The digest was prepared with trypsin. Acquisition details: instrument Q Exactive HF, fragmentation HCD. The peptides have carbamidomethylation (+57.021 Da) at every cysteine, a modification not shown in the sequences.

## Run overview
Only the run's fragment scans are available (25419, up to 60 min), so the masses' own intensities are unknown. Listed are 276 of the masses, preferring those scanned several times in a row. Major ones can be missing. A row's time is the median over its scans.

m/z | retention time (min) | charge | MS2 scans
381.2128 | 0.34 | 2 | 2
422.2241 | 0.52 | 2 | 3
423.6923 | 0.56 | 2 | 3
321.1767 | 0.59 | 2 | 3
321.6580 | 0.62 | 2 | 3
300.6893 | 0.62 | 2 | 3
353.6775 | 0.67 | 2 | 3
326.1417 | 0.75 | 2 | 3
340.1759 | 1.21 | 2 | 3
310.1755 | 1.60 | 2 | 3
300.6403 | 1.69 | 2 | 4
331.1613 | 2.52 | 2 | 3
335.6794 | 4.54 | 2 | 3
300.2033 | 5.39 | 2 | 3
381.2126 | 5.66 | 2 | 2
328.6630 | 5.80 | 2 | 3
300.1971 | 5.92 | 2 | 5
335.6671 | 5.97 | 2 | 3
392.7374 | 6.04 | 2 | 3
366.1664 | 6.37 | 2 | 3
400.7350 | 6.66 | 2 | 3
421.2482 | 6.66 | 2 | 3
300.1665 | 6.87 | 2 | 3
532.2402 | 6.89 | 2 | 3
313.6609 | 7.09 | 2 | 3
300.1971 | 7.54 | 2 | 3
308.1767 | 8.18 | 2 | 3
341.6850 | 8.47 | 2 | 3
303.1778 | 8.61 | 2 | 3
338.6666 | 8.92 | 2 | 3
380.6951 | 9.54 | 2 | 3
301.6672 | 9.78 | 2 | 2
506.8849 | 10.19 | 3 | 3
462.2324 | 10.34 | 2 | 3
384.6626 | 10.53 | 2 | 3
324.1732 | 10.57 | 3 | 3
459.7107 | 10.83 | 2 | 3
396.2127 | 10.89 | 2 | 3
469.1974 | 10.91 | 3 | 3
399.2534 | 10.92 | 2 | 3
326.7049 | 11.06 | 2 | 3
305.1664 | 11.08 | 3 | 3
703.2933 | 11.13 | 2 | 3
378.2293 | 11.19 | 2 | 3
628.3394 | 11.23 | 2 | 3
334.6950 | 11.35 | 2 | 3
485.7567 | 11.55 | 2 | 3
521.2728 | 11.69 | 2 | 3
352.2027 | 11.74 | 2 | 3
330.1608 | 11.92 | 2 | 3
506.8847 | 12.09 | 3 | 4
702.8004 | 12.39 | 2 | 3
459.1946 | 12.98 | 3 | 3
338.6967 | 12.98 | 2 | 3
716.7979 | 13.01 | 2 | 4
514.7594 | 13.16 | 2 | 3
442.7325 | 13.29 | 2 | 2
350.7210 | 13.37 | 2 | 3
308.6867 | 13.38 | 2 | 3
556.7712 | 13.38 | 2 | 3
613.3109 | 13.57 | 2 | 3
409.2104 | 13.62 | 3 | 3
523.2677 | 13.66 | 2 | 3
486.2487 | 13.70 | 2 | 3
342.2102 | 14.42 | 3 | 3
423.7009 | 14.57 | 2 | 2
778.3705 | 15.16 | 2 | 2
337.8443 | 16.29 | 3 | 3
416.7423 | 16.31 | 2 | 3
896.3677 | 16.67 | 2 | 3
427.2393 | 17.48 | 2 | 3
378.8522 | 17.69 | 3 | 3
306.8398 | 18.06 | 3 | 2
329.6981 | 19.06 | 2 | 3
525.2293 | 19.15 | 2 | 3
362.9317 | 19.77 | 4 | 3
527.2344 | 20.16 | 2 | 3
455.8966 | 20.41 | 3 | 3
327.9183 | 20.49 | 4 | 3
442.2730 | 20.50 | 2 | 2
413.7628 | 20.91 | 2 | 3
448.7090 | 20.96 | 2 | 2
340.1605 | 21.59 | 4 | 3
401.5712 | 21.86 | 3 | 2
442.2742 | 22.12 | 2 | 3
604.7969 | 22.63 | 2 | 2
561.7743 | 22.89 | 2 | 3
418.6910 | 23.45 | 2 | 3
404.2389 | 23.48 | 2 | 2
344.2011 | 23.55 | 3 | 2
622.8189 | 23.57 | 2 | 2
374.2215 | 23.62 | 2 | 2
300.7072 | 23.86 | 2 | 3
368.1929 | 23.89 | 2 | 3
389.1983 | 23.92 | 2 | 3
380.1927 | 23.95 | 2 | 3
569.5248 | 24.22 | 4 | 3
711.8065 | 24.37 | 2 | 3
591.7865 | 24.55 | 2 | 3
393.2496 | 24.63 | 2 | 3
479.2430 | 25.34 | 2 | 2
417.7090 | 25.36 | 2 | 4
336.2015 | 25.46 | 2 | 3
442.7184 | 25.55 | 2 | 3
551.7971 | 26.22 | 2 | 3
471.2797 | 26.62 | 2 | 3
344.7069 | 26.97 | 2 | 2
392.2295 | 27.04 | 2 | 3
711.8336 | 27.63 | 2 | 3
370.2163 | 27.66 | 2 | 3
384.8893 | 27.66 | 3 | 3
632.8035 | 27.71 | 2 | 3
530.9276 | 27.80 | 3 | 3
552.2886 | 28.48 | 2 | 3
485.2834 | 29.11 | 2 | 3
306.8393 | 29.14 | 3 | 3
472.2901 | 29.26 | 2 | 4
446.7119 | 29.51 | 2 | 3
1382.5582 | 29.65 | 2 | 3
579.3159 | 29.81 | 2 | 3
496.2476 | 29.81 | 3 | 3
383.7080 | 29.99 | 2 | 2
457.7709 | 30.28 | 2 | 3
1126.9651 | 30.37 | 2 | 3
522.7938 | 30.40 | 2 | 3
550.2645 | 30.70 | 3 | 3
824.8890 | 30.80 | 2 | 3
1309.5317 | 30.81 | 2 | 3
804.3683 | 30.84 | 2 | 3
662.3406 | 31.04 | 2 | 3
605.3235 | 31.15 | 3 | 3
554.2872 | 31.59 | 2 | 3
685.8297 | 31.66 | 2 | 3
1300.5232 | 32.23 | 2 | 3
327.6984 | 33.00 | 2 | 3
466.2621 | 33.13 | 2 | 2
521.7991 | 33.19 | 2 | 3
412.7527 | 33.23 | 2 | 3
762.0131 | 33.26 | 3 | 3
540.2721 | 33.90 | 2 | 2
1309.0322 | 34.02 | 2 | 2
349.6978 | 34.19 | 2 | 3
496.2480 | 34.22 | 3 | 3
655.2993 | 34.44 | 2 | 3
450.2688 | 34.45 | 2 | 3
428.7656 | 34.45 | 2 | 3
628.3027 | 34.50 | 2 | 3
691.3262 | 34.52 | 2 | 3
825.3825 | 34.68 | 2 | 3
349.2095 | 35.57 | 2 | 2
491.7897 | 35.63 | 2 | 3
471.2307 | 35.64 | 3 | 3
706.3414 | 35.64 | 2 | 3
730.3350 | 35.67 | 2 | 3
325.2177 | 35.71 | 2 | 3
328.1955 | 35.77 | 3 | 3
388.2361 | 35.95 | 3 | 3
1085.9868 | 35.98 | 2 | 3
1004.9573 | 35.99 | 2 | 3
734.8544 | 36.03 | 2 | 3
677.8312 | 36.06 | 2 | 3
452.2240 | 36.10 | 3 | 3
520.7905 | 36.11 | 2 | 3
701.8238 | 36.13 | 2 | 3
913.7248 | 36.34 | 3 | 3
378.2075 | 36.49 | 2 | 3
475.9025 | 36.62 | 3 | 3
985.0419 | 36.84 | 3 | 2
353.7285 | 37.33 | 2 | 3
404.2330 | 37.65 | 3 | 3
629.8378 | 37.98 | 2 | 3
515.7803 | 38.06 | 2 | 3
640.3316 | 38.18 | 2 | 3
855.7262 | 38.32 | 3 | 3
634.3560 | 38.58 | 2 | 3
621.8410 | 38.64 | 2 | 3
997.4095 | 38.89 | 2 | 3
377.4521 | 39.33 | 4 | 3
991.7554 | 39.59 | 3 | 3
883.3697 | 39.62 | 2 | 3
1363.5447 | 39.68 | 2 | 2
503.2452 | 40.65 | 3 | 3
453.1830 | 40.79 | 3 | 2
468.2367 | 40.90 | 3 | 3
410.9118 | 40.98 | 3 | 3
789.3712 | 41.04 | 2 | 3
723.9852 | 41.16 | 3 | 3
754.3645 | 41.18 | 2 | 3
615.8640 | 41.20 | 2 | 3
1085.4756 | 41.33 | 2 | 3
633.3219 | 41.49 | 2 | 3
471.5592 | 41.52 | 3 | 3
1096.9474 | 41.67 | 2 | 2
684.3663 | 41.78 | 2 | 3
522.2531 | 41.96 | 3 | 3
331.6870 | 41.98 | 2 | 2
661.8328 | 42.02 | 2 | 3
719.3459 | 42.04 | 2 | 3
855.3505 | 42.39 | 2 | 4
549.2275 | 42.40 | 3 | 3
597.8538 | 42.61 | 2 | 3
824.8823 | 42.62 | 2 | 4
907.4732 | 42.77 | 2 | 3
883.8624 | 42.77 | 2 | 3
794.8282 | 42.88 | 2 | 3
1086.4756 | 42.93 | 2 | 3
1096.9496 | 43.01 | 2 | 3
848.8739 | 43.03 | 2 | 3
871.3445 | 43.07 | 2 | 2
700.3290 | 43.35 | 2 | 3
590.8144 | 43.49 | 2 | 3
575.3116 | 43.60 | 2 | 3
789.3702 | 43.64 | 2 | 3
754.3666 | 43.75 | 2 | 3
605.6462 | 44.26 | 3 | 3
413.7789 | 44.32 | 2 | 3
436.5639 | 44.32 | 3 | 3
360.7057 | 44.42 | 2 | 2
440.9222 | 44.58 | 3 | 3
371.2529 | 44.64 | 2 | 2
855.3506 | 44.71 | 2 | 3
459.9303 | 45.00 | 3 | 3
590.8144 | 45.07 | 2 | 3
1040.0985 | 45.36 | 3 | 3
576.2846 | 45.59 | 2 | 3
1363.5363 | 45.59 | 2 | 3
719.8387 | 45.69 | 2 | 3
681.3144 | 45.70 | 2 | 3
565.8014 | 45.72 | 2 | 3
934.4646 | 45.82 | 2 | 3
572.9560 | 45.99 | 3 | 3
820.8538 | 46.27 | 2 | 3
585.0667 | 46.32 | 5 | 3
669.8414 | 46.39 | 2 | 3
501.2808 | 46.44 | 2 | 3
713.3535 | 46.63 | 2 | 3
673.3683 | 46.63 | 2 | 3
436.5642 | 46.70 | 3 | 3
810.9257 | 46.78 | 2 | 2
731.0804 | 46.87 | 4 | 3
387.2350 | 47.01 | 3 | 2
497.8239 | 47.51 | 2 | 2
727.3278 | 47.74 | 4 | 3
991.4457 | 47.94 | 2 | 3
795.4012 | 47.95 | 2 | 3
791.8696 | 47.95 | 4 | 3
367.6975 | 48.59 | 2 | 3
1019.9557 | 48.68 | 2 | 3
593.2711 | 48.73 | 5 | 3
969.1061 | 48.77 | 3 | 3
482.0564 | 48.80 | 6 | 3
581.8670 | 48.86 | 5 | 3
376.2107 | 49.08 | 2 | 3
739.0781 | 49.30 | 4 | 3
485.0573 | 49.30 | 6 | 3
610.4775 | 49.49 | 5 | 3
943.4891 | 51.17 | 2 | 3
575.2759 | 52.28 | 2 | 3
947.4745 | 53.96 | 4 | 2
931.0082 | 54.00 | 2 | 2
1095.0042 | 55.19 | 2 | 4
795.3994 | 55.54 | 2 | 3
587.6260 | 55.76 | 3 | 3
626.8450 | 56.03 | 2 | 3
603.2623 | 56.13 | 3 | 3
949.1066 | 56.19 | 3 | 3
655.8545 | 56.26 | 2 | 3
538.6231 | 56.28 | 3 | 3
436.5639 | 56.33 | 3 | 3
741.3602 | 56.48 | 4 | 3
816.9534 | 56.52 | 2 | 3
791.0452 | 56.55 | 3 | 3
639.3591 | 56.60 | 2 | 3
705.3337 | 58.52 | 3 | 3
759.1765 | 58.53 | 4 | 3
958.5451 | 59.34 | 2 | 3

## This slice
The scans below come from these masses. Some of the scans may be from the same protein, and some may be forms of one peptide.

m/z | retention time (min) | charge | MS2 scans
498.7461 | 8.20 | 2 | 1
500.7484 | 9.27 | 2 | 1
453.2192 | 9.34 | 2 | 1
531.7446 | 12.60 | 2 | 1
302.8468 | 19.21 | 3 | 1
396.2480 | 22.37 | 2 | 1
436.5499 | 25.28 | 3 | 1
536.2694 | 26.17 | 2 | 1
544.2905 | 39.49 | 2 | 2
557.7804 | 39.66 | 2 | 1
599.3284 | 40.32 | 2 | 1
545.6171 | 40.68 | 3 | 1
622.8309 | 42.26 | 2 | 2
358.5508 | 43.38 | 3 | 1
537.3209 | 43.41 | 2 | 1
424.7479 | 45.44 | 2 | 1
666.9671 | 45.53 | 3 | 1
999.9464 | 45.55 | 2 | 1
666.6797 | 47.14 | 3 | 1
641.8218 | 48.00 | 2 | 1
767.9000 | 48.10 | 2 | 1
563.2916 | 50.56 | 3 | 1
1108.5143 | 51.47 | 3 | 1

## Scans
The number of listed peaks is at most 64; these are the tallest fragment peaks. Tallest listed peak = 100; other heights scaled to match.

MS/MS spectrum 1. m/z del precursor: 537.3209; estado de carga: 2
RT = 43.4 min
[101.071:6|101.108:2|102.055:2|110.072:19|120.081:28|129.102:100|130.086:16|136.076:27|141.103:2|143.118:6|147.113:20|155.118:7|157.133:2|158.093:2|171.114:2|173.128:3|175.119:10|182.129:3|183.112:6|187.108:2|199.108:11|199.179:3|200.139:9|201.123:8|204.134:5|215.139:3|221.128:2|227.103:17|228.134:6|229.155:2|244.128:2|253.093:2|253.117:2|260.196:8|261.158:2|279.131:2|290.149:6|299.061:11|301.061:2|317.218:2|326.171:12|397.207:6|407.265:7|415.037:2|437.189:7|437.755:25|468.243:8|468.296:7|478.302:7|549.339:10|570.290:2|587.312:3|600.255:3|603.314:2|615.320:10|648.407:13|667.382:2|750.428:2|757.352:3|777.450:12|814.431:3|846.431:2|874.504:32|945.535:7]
Fragment annotation:
129.102 → y1-H2O
874.504 → y8
120.081 → Imm-F
437.755 → y8++
147.113 → y1
130.086 → y1-NH3
648.407 → y6
326.171 → internal PEV
777.450 → y7
549.339 → y5
200.139 → b2
260.196 → y2
468.243 → internal PEVAA
945.535 → y9
478.302 → y4
407.265 → y3
183.112 → b2-NH3
397.207 → internal APEV
290.149 → internal AAF
182.129 → b2-H2O
101.108 → a1
102.055 → Imm-E
667.382 → b7
First choice: KAPEVAAFLK 99%

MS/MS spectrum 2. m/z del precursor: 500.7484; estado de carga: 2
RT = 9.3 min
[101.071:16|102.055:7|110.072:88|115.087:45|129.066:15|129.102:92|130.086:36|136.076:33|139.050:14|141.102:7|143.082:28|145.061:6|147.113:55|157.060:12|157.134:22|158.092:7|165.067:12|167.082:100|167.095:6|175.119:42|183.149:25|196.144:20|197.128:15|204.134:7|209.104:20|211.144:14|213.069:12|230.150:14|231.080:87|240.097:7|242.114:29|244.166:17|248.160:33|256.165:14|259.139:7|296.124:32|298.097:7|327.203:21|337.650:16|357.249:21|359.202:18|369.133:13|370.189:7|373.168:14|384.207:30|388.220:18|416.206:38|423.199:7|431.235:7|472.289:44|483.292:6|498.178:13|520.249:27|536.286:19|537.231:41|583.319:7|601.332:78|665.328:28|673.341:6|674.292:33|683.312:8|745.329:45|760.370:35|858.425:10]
Fragment annotation:
129.102 → y1-H2O
110.072 → Imm-H
147.113 → y1
745.329 → y6
115.087 → a2
537.231 → y4
130.086 → y1-NH3
248.160 → y2
674.292 → y5
143.082 → b2
327.203 → b4
337.650 → y5++
230.150 → y2-H2O
256.165 → b3
373.168 → y6++
369.133 → internal AHC
498.178 → internal AHCE
102.055 → Imm-E
First choice: AAIAHCETK 99%

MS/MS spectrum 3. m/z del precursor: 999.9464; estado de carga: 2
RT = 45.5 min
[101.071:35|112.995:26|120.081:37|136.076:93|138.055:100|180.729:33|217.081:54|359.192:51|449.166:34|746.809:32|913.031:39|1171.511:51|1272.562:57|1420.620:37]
Fragment annotation:
136.076 → Imm-Y
1272.562 → y12
217.081 → b2
359.192 → y3
1171.511 → y11
120.081 → Imm-F
449.166 → b4-H2O
First choice: SEYSLFTSESVSEGHPDK 60%

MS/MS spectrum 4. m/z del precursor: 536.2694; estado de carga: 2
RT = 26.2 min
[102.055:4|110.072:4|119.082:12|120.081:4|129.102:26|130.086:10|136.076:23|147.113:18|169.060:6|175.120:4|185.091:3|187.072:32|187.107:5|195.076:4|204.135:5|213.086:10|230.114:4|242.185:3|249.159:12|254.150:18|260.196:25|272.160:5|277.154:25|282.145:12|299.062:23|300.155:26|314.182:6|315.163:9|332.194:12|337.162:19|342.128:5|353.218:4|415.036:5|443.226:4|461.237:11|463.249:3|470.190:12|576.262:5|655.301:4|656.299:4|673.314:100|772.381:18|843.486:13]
Fragment annotation:
673.314 → y6
187.072 → b2
300.155 → b3
129.102 → y1-H2O
337.162 → y6++
147.113 → y1
772.381 → y7
470.190 → internal PDEQ
332.194 → y3
282.145 → b3-H2O
461.237 → y4
213.086 → internal PD
130.086 → y1-NH3
315.163 → y3-NH3
169.060 → b2-H2O
314.182 → y3-H2O
187.107 → y2-NH3
576.262 → y5
342.128 → internal PDE
272.160 → a3
204.135 → y2
102.055 → a1
656.299 → y6-NH3
443.226 → y4-H2O
655.301 → y6-H2O
185.091 → internal PD-CO
First choice: EGIVPDEQGK 99%

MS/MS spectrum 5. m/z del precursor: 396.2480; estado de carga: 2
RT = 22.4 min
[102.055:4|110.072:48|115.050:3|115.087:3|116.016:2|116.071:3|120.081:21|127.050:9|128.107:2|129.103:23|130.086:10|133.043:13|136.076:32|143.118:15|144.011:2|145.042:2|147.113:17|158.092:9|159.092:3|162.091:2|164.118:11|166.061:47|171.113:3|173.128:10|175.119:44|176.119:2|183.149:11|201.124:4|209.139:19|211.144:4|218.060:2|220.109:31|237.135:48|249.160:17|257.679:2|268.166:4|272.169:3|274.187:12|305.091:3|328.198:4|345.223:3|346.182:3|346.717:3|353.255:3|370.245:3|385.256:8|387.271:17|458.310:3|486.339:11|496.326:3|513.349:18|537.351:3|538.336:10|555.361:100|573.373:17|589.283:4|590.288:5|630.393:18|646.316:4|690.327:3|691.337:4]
Fragment annotation:
555.361 → y5
237.135 → b2
110.072 → Imm-H
175.119 → y1
209.139 → a2
538.336 → y5-NH3
158.092 → y1-NH3
328.198 → y3-NH3
268.166 → internal PIG
345.223 → y3
458.310 → y4
346.717 → y6++
First choice: VHPIGIR 98%
Looks chimeric with: CGSVLVR, charge 2, m/z 395.72; its peaks: b2 218.060, y2 274.187, b3 305.091, y3 387.271, y4 486.339, y5 573.373, y6 630.393

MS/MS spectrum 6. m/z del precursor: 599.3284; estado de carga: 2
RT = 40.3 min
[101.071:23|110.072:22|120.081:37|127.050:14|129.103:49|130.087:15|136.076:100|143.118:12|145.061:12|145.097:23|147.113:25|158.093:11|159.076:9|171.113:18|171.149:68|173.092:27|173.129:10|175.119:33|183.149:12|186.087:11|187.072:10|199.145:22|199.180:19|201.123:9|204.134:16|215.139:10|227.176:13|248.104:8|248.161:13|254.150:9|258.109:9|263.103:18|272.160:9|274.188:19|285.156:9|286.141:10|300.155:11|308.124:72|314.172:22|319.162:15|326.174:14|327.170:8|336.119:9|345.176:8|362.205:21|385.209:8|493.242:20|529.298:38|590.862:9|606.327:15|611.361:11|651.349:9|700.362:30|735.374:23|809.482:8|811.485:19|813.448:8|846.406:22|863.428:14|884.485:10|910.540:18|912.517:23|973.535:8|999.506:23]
Fragment annotation: -
First choice: none found

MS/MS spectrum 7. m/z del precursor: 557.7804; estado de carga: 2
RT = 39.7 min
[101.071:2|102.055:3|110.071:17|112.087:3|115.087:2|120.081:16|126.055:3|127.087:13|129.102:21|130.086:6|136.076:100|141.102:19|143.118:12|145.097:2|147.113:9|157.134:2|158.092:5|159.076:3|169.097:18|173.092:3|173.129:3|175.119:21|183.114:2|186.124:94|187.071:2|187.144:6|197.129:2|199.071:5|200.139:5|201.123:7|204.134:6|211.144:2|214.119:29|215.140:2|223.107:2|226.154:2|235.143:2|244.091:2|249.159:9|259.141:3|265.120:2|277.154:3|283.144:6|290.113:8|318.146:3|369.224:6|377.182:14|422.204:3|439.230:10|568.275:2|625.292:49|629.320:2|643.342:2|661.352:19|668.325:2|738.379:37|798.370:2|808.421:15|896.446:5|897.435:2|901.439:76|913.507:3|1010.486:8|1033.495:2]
Fragment annotation:
136.076 → Imm-Y
186.124 → a2
901.439 → y7
625.292 → y5
738.379 → y6
214.119 → b2
175.119 → y1
377.182 → b3
439.230 → y3
249.159 → internal YL-CO
158.092 → y1-NH3
422.204 → y3-NH3
277.154 → internal YL
112.087 → Imm-R-NH3
102.055 → Imm-E
159.076 → internal GE-CO
259.141 → y2-NH3
187.071 → internal GE
265.120 → internal YT
568.275 → y4
First choice: NVYLGEYTR 99%

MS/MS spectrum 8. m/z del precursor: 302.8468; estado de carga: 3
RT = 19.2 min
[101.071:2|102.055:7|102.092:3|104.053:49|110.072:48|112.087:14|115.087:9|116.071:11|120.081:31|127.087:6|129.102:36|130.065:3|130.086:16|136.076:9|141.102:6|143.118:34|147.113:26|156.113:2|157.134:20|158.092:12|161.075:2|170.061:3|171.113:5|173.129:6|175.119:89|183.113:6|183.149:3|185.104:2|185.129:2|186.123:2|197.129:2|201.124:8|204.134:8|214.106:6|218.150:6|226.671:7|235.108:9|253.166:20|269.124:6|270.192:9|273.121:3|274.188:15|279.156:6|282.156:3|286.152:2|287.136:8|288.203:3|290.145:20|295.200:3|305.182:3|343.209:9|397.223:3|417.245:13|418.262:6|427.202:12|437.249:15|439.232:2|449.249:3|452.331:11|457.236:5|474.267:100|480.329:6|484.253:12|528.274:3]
Fragment annotation:
175.119 → y1
110.072 → Imm-H
253.166 → b2-NH3
290.145 → y2
112.087 → Imm-R-NH3
427.202 → y3
158.092 → y1-NH3
452.331 → a4
270.192 → b2
480.329 → b4
127.087 → b2-NH3++
214.106 → y3++
397.223 → y6++
273.121 → y2-NH3
First choice: LRPLHDR 98%

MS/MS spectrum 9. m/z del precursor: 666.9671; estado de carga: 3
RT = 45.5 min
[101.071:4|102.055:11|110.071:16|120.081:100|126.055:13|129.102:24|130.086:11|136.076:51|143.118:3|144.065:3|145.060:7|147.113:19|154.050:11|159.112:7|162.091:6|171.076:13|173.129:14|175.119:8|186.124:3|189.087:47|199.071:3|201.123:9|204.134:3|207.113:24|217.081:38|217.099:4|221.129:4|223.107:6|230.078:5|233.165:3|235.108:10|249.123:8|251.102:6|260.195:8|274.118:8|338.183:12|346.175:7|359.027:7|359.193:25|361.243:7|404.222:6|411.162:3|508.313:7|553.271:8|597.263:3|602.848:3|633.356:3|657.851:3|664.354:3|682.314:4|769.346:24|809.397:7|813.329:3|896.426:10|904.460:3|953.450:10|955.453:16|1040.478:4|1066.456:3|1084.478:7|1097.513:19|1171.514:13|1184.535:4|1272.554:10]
Fragment annotation:
120.081 → Imm-F
136.076 → Imm-Y
189.087 → a2
217.081 → b2
359.193 → y3
129.102 → y1-H2O
769.346 → y7
147.113 → y1
110.071 → Imm-H
955.453 → y9
173.129 → internal SL-CO
1171.514 → y11
130.086 → y1-NH3
102.055 → Imm-E
1272.554 → y12
201.123 → internal SL
249.123 → internal FT
553.271 → y5
1084.478 → y10
251.102 → internal YS
223.107 → internal YS-CO
682.314 → y6
221.129 → internal FT-CO
411.162 → internal SEGH
199.071 → b2-H2O
First choice: SEYSLFTSESVSEGHPDK 99%

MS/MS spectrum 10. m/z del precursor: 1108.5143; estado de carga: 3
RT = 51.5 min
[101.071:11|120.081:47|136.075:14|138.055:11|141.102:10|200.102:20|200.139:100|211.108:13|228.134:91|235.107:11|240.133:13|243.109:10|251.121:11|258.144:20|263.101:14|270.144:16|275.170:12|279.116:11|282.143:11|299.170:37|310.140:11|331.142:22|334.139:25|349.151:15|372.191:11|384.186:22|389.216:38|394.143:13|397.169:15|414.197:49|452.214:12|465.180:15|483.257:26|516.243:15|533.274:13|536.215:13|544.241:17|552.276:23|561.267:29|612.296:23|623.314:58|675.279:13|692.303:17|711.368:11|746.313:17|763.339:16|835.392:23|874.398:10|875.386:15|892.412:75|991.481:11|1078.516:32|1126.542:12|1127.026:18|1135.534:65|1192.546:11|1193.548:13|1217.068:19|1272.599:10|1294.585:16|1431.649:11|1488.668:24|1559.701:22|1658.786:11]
Fragment annotation:
200.139 → a2
228.134 → b2
892.412 → y8
1135.534 → y22++
623.314 → y5
414.197 → b4
120.081 → Imm-F
389.216 → y3
299.170 → b3
1078.516 → y10
561.267 → b5
483.257 → internal PATNV
334.139 → internal ADF
1488.668 → y14
612.296 → internal PATNVE
835.392 → y7
552.276 → y4
384.186 → internal PATN
1559.701 → y15
331.142 → internal MAQ
258.144 → y2-NH3
200.102 → internal AQ
1217.068 → y23++
1127.026 → y22-NH3++
746.313 → b7-NH3
544.241 → b5-NH3
692.303 → b6
270.144 → internal PAT
763.339 → b7
1294.585 → y12
397.169 → b4-NH3
349.151 → internal AYN
465.180 → internal ADFM
875.386 → y8-NH3
263.101 → internal DF
136.075 → Imm-Y
394.143 → internal DFM
1193.548 → y11
675.279 → b6-NH3
211.108 → b2-NH3
533.274 → a5
1126.542 → y22-H2O++
275.170 → y2
279.116 → internal FM
235.107 → internal AY
991.481 → y9
251.121 → internal FM-CO
1658.786 → y16
101.071 → Imm-Q
282.143 → b3-NH3
372.191 → y3-NH3
1431.649 → y13
243.109 → internal NQ
874.398 → y8-H2O
First choice: NLADFMAQYPATNVEVAGHTDSVGPDAYNQK 99%

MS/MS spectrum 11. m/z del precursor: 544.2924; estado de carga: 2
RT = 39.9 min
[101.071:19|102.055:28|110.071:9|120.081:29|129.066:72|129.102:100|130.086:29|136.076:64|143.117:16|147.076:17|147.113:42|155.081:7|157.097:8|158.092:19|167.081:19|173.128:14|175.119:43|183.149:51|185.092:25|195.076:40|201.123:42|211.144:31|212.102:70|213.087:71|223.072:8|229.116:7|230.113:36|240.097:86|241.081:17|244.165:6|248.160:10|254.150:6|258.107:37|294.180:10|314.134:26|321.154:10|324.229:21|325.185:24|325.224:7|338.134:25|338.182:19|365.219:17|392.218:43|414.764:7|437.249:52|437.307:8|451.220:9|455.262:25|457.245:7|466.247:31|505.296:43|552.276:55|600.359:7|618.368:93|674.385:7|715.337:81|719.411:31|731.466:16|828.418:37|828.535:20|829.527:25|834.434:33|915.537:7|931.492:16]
Fragment annotation:
129.102 → a2
618.368 → y6
147.113 → y1
834.434 → y8
719.411 → y7
466.247 → y9++
120.081 → Imm-F
130.086 → y1-NH3
314.134 → internal PDT
325.185 → internal PGVA
365.219 → y3
931.492 → y9
294.180 → y2
157.097 → b2
457.245 → y9-H2O++
254.150 → b3
First choice: GVPDTPGVAFK 99%

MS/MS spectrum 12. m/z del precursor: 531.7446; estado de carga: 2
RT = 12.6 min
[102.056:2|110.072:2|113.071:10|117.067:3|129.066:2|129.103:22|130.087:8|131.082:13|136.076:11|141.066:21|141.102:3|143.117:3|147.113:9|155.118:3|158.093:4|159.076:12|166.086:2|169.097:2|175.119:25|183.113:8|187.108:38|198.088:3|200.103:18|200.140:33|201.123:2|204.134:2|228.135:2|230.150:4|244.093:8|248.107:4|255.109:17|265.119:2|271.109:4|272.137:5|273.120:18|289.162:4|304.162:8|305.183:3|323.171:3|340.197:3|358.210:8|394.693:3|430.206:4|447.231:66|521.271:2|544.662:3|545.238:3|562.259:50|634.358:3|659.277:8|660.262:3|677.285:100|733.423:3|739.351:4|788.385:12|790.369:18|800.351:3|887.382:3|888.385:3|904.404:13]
Fragment annotation:
677.285 → y6
447.231 → y4
562.259 → y5
200.140 → internal NI-CO
175.119 → y1
141.066 → b2-H2O
273.120 → b3
790.369 → y7
255.109 → b3-H2O
904.404 → y8
131.082 → a2
159.076 → b2
659.277 → y6-H2O
272.137 → y2-NH3
158.093 → y1-NH3
289.162 → y2
430.206 → y4-NH3
660.262 → y6-NH3
887.382 → y8-NH3
228.135 → internal NI
First choice: GTNIDDGTNR 99%

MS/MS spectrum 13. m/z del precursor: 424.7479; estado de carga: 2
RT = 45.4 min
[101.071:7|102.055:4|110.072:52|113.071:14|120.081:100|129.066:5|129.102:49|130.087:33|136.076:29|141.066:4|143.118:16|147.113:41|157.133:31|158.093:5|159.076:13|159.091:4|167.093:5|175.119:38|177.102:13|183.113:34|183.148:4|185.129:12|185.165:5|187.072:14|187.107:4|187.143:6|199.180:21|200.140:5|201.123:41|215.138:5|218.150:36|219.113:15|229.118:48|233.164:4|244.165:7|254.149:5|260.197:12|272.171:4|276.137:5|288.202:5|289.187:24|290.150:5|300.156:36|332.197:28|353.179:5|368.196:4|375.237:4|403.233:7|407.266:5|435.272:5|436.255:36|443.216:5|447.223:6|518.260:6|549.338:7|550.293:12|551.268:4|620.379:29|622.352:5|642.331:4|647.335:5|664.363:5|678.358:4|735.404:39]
Fragment annotation:
120.081 → Imm-F
129.102 → y1-H2O
229.118 → b2
201.123 → a2
147.113 → y1
735.404 → y7
300.156 → b3
218.150 → y2
436.255 → y4
130.087 → y1-NH3
157.133 → internal AL-CO
620.379 → y6
332.197 → internal ALF
289.187 → y3
219.113 → internal FA
187.072 → internal DA
159.076 → internal DA-CO
185.129 → internal AL
549.338 → y5
403.233 → internal ALFA
447.223 → internal DALF
200.140 → y2-H2O
290.150 → internal FAA
First choice: LDALFAAK 99%

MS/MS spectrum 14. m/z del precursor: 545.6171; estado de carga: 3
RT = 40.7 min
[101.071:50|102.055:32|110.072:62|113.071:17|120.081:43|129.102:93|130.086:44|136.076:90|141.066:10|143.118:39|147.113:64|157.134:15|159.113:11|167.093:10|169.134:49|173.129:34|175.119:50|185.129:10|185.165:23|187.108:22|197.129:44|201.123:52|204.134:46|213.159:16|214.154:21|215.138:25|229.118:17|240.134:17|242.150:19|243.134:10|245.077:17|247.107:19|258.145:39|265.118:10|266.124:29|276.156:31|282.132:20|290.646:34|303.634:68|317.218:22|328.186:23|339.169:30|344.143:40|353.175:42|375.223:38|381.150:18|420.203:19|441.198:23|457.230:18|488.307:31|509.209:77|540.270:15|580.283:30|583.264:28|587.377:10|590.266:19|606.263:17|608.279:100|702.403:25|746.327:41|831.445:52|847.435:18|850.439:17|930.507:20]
Fragment annotation:
608.279 → b6
129.102 → y1-H2O
509.209 → b5
147.113 → y1
110.072 → Imm-H
831.445 → y7
101.071 → a2
130.086 → y1-NH3
344.143 → internal VED
258.145 → y2-H2O
375.223 → y3
102.055 → Imm-E
488.307 → y4
276.156 → y2
580.283 → a6
266.124 → b3
702.403 → y6
441.198 → internal PVED
328.186 → internal DVI
930.507 → y8
590.266 → b6-H2O
457.230 → internal EDVI
381.150 → internal HQD
540.270 → internal PVEDV
587.377 → y5
First choice: AGHQDVPVEDVIVEK 99%

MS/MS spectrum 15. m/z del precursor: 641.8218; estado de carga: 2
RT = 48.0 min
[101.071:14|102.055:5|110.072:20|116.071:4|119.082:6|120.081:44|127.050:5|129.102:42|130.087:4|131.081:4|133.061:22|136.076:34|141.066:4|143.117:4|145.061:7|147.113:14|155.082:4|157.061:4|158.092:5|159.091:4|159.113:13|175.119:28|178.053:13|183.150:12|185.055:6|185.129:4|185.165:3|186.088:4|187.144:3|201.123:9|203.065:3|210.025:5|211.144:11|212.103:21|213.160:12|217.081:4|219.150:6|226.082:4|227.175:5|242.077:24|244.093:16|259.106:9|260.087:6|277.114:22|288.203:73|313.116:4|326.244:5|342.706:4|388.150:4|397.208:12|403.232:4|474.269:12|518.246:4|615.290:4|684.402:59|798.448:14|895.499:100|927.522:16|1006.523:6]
Fragment annotation:
895.499 → y8
288.203 → y2
684.402 → y6
175.119 → y1
242.077 → b3-H2O
212.103 → internal PN
244.093 → internal DQ
101.071 → Imm-Q
798.448 → y7
183.150 → internal PL-CO
474.269 → y4
397.208 → internal PLAD
211.144 → internal PL
145.061 → b2
260.087 → b3
1006.523 → y9-NH3
185.055 → internal SD-H2O
127.050 → b2-H2O
158.092 → y1-NH3
403.232 → y3
342.706 → y6++
185.129 → internal LA
388.150 → b4
203.065 → internal SD
First choice: GSDQPNPLADLR 99%

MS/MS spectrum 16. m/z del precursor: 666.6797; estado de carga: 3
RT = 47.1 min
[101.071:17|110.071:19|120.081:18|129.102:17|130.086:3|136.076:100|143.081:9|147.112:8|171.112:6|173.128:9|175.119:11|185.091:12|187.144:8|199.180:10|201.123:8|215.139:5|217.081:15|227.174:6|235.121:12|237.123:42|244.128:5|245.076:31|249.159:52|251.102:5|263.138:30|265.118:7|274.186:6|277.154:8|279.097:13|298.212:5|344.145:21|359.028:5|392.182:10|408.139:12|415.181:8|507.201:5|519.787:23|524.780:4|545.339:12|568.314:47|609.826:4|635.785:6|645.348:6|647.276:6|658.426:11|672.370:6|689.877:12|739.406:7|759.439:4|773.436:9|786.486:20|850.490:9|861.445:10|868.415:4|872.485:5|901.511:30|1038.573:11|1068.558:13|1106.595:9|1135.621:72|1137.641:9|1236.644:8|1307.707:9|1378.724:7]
Fragment annotation:
136.076 → Imm-Y
1135.621 → y10
249.159 → a2
568.314 → y10++
245.076 → internal DE
901.511 → y8
519.787 → y9++
344.145 → internal DEV
786.486 → y7
110.071 → Imm-H
101.071 → Imm-Q
217.081 → internal DE-CO
279.097 → internal YD
408.139 → internal YDE
235.121 → internal PH
689.877 → y13++
545.339 → y5
1038.573 → y9
175.119 → y1
658.426 → y6
861.445 → y16++
392.182 → b3
143.081 → internal AA
1307.707 → y12
173.128 → internal VT-CO
201.123 → internal VT
415.181 → internal DEVA
277.154 → b2
739.406 → y14++
171.112 → internal VA
645.348 → y12-H2O++
251.102 → internal YD-CO
244.128 → internal AAT
609.826 → y11-H2O++
First choice: IYDEVAATPHDQLGLVTR 99%

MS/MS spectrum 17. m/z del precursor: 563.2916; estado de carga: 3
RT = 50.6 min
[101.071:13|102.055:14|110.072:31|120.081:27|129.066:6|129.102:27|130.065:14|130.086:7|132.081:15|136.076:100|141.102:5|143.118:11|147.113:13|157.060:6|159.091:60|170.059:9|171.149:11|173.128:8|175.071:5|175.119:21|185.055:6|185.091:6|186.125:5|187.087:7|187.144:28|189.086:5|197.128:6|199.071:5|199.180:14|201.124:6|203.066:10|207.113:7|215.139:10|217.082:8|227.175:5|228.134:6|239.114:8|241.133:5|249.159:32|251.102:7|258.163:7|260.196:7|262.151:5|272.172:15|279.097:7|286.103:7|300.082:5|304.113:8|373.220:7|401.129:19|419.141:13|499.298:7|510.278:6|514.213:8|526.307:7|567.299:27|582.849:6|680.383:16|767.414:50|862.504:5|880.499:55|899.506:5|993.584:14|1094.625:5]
Fragment annotation:
136.076 → Imm-Y
880.499 → y8
767.414 → y7
249.159 → a2
110.072 → Imm-H
187.144 → internal TI-CO
567.299 → y5
175.119 → y1
680.383 → y6
272.172 → y2
993.584 → y9
199.180 → internal IL-CO
419.141 → internal DSDT
215.139 → internal TI
203.066 → internal DS
173.128 → internal LS-CO
217.082 → internal DT
239.114 → internal HT
304.113 → internal SDT
279.097 → internal YD
286.103 → internal SDT-H2O
373.220 → y3
251.102 → internal YD-CO
510.278 → y4
197.128 → internal TI-H2O
201.124 → internal LS
185.055 → internal DS-H2O
175.071 → internal DS-CO
227.175 → internal IL
199.071 → internal DT-H2O
189.086 → internal DT-CO
1094.625 → y10
First choice: IYDSDTILSLGHTPR 99%

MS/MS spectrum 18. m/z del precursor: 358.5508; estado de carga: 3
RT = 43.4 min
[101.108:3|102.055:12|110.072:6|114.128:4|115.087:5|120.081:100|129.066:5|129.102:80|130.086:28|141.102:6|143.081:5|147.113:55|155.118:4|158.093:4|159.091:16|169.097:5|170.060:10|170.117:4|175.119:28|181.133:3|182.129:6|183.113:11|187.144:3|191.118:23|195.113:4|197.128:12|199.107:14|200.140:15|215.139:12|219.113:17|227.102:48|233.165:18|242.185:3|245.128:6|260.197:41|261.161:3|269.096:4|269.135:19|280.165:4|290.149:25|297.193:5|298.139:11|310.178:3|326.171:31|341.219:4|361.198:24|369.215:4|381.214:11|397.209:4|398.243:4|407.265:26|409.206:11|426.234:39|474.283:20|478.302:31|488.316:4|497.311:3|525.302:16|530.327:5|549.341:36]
The same neutral mass as scan 1, in a different charge state and at about the same time. Shared peaks include scan 1's b2, y1, y2, y3, y4 and y5.
Fragment annotation:
120.081 → Imm-F
129.102 → y1-H2O
147.113 → y1
227.102 → internal PE
260.197 → y2
426.234 → b4
549.341 → y5
478.302 → y4
326.171 → internal PEV
130.086 → y1-NH3
407.265 → y3
290.149 → internal AAF
191.118 → internal AF-CO
233.165 → internal FL-CO
219.113 → internal AF
525.302 → b5
200.140 → b2
199.107 → internal PE-CO
102.055 → Imm-E
409.206 → b4-NH3
183.113 → b2-NH3
298.139 → internal APE
182.129 → b2-H2O
141.102 → internal AP-CO
297.193 → b3
115.087 → internal AA-CO
169.097 → internal AP
143.081 → internal AA
280.165 → b3-NH3
397.209 → internal APEV
497.311 → a5
242.185 → y2-H2O
261.161 → internal FL
101.108 → a1
First choice: KAPEVAAFLK 99%

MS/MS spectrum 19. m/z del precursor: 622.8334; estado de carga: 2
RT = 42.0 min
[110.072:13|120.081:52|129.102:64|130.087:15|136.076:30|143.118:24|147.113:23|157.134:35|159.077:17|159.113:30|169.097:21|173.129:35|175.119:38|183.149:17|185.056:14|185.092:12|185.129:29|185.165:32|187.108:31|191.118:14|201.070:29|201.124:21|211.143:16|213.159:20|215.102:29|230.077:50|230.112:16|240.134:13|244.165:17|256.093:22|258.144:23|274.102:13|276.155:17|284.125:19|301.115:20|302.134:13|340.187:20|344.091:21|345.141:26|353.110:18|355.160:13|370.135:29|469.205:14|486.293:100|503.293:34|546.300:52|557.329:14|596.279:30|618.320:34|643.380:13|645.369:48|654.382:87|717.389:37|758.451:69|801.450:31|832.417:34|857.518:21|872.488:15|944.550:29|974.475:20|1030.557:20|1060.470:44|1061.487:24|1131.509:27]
Fragment annotation:
758.451 → y8
546.300 → y6
230.077 → b2
645.369 → y7
175.119 → y1
944.550 → y10
370.135 → b4-H2O
258.144 → internal ASV
857.518 → y9
301.115 → b3
469.205 → b5-H2O
240.134 → internal ASV-H2O
First choice: DNASVIVGSVAGR 99%

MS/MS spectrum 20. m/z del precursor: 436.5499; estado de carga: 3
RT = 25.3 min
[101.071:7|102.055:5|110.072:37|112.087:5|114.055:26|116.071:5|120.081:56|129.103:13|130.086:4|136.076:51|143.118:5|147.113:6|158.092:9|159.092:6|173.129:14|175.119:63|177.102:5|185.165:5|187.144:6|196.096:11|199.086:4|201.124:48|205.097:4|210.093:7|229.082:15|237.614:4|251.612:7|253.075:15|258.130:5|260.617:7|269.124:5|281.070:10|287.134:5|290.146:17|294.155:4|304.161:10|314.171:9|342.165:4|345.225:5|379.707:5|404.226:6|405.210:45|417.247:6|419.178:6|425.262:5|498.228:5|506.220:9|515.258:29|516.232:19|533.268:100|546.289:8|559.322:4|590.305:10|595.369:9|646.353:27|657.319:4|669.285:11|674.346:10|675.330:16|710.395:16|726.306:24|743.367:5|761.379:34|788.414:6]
Fragment annotation:
533.268 → y9-H2O++
175.119 → y1
110.072 → Imm-H
675.330 → y5
304.161 → y2
158.092 → y1-NH3
546.289 → y4
251.612 → b5-H2O++
260.617 → b5++
210.093 → b4++
788.414 → y6
419.178 → b4
417.247 → y3
102.055 → Imm-E
112.087 → Imm-R-NH3
287.134 → y2-NH3
657.319 → y5-H2O
First choice: HSGHTLEEIER 99%

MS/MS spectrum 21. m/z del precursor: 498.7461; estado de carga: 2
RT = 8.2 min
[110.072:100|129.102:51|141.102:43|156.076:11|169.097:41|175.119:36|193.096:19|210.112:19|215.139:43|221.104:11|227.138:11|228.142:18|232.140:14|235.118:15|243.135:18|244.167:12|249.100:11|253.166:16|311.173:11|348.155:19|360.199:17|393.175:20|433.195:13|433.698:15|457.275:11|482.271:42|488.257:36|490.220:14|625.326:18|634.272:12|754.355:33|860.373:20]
Fragment annotation:
110.072 → Imm-H
215.139 → a2
175.119 → y1
488.257 → y4
754.355 → y6
625.326 → y5
243.135 → b2
360.199 → y3
433.698 → y7-NH3++
232.140 → y2
433.195 → y7-H2O++
First choice: LEEHQQGR 99%

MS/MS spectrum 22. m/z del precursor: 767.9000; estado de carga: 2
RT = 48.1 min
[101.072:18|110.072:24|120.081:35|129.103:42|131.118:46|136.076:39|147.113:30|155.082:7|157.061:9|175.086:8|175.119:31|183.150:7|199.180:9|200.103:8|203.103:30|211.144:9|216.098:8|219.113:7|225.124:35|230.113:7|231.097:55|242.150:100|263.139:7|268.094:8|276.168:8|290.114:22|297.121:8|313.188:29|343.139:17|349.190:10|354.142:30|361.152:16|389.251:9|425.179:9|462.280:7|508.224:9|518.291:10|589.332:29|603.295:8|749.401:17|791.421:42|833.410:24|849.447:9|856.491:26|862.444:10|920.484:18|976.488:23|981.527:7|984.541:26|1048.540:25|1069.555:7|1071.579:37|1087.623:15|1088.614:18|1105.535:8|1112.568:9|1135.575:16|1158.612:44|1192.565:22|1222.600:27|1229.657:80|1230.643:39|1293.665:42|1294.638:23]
Fragment annotation:
242.150 → b2
1229.657 → y13-CH4SO
1158.612 → y12-CH4SO
1293.665 → y13
1071.579 → y11-CH4SO
225.124 → b2-NH3
175.119 → y1
589.332 → y5
313.188 → b3
1222.600 → y12
984.541 → y10-CH4SO
856.491 → y8-CH4SO
1048.540 → y10
920.484 → y8
101.072 → Imm-Q
1135.575 → y11
518.291 → y4
849.447 → y7
389.251 → y3
276.168 → y2
603.295 → y12-NH3++
216.098 → internal SGA
200.103 → internal GAA
First choice: LQASSGAAM[Oxidation]IAELTR 99%

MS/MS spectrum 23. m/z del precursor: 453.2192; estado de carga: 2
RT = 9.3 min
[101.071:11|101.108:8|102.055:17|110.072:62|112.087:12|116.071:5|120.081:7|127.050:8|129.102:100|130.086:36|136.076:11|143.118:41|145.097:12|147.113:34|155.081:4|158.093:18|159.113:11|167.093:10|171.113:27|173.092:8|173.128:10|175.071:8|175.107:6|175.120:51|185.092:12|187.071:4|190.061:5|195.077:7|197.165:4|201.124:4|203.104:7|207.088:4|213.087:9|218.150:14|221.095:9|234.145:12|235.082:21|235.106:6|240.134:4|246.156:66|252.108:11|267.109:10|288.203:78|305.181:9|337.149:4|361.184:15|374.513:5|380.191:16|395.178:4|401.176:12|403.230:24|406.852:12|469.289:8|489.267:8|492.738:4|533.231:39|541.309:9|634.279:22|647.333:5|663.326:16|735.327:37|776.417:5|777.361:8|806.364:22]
Fragment annotation:
246.156 → y2
175.120 → y1
143.118 → a2
533.231 → y5
735.327 → y7
171.113 → b2
634.279 → y6
806.364 → y8
158.093 → y1-NH3
361.184 → y3
112.087 → Imm-R-NH3
First choice: VATTGDDAR 99%

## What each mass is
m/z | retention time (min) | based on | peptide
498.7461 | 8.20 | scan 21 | LEEHQQGR
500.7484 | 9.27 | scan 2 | AAIAHCETK
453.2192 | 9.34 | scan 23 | VATTGDDAR
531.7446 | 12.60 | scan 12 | GTNIDDGTNR
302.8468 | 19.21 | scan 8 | LRPLHDR
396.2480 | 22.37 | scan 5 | VHPIGIR
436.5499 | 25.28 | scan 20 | HSGHTLEEIER
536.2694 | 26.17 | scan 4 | EGIVPDEQGK
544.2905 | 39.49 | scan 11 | GVPDTPGVAFK
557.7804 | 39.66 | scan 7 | NVYLGEYTR
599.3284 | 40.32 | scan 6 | not assigned
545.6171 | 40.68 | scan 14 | AGHQDVPVEDVIVEK
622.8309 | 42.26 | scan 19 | DNASVIVGSVAGR
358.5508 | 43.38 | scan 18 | KAPEVAAFLK
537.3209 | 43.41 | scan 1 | KAPEVAAFLK
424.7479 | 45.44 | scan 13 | LDALFAAK
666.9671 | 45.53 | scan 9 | SEYSLFTSESVSEGHPDK
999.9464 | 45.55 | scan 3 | SEYSLFTSESVSEGHPDK (uncertain)
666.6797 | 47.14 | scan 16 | IYDEVAATPHDQLGLVTR
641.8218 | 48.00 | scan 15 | GSDQPNPLADLR
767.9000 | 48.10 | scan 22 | LQASSGAAM[Oxidation]IAELTR
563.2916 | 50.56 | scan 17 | IYDSDTILSLGHTPR
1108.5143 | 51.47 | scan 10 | NLADFMAQYPATNVEVAGHTDSVGPDAYNQK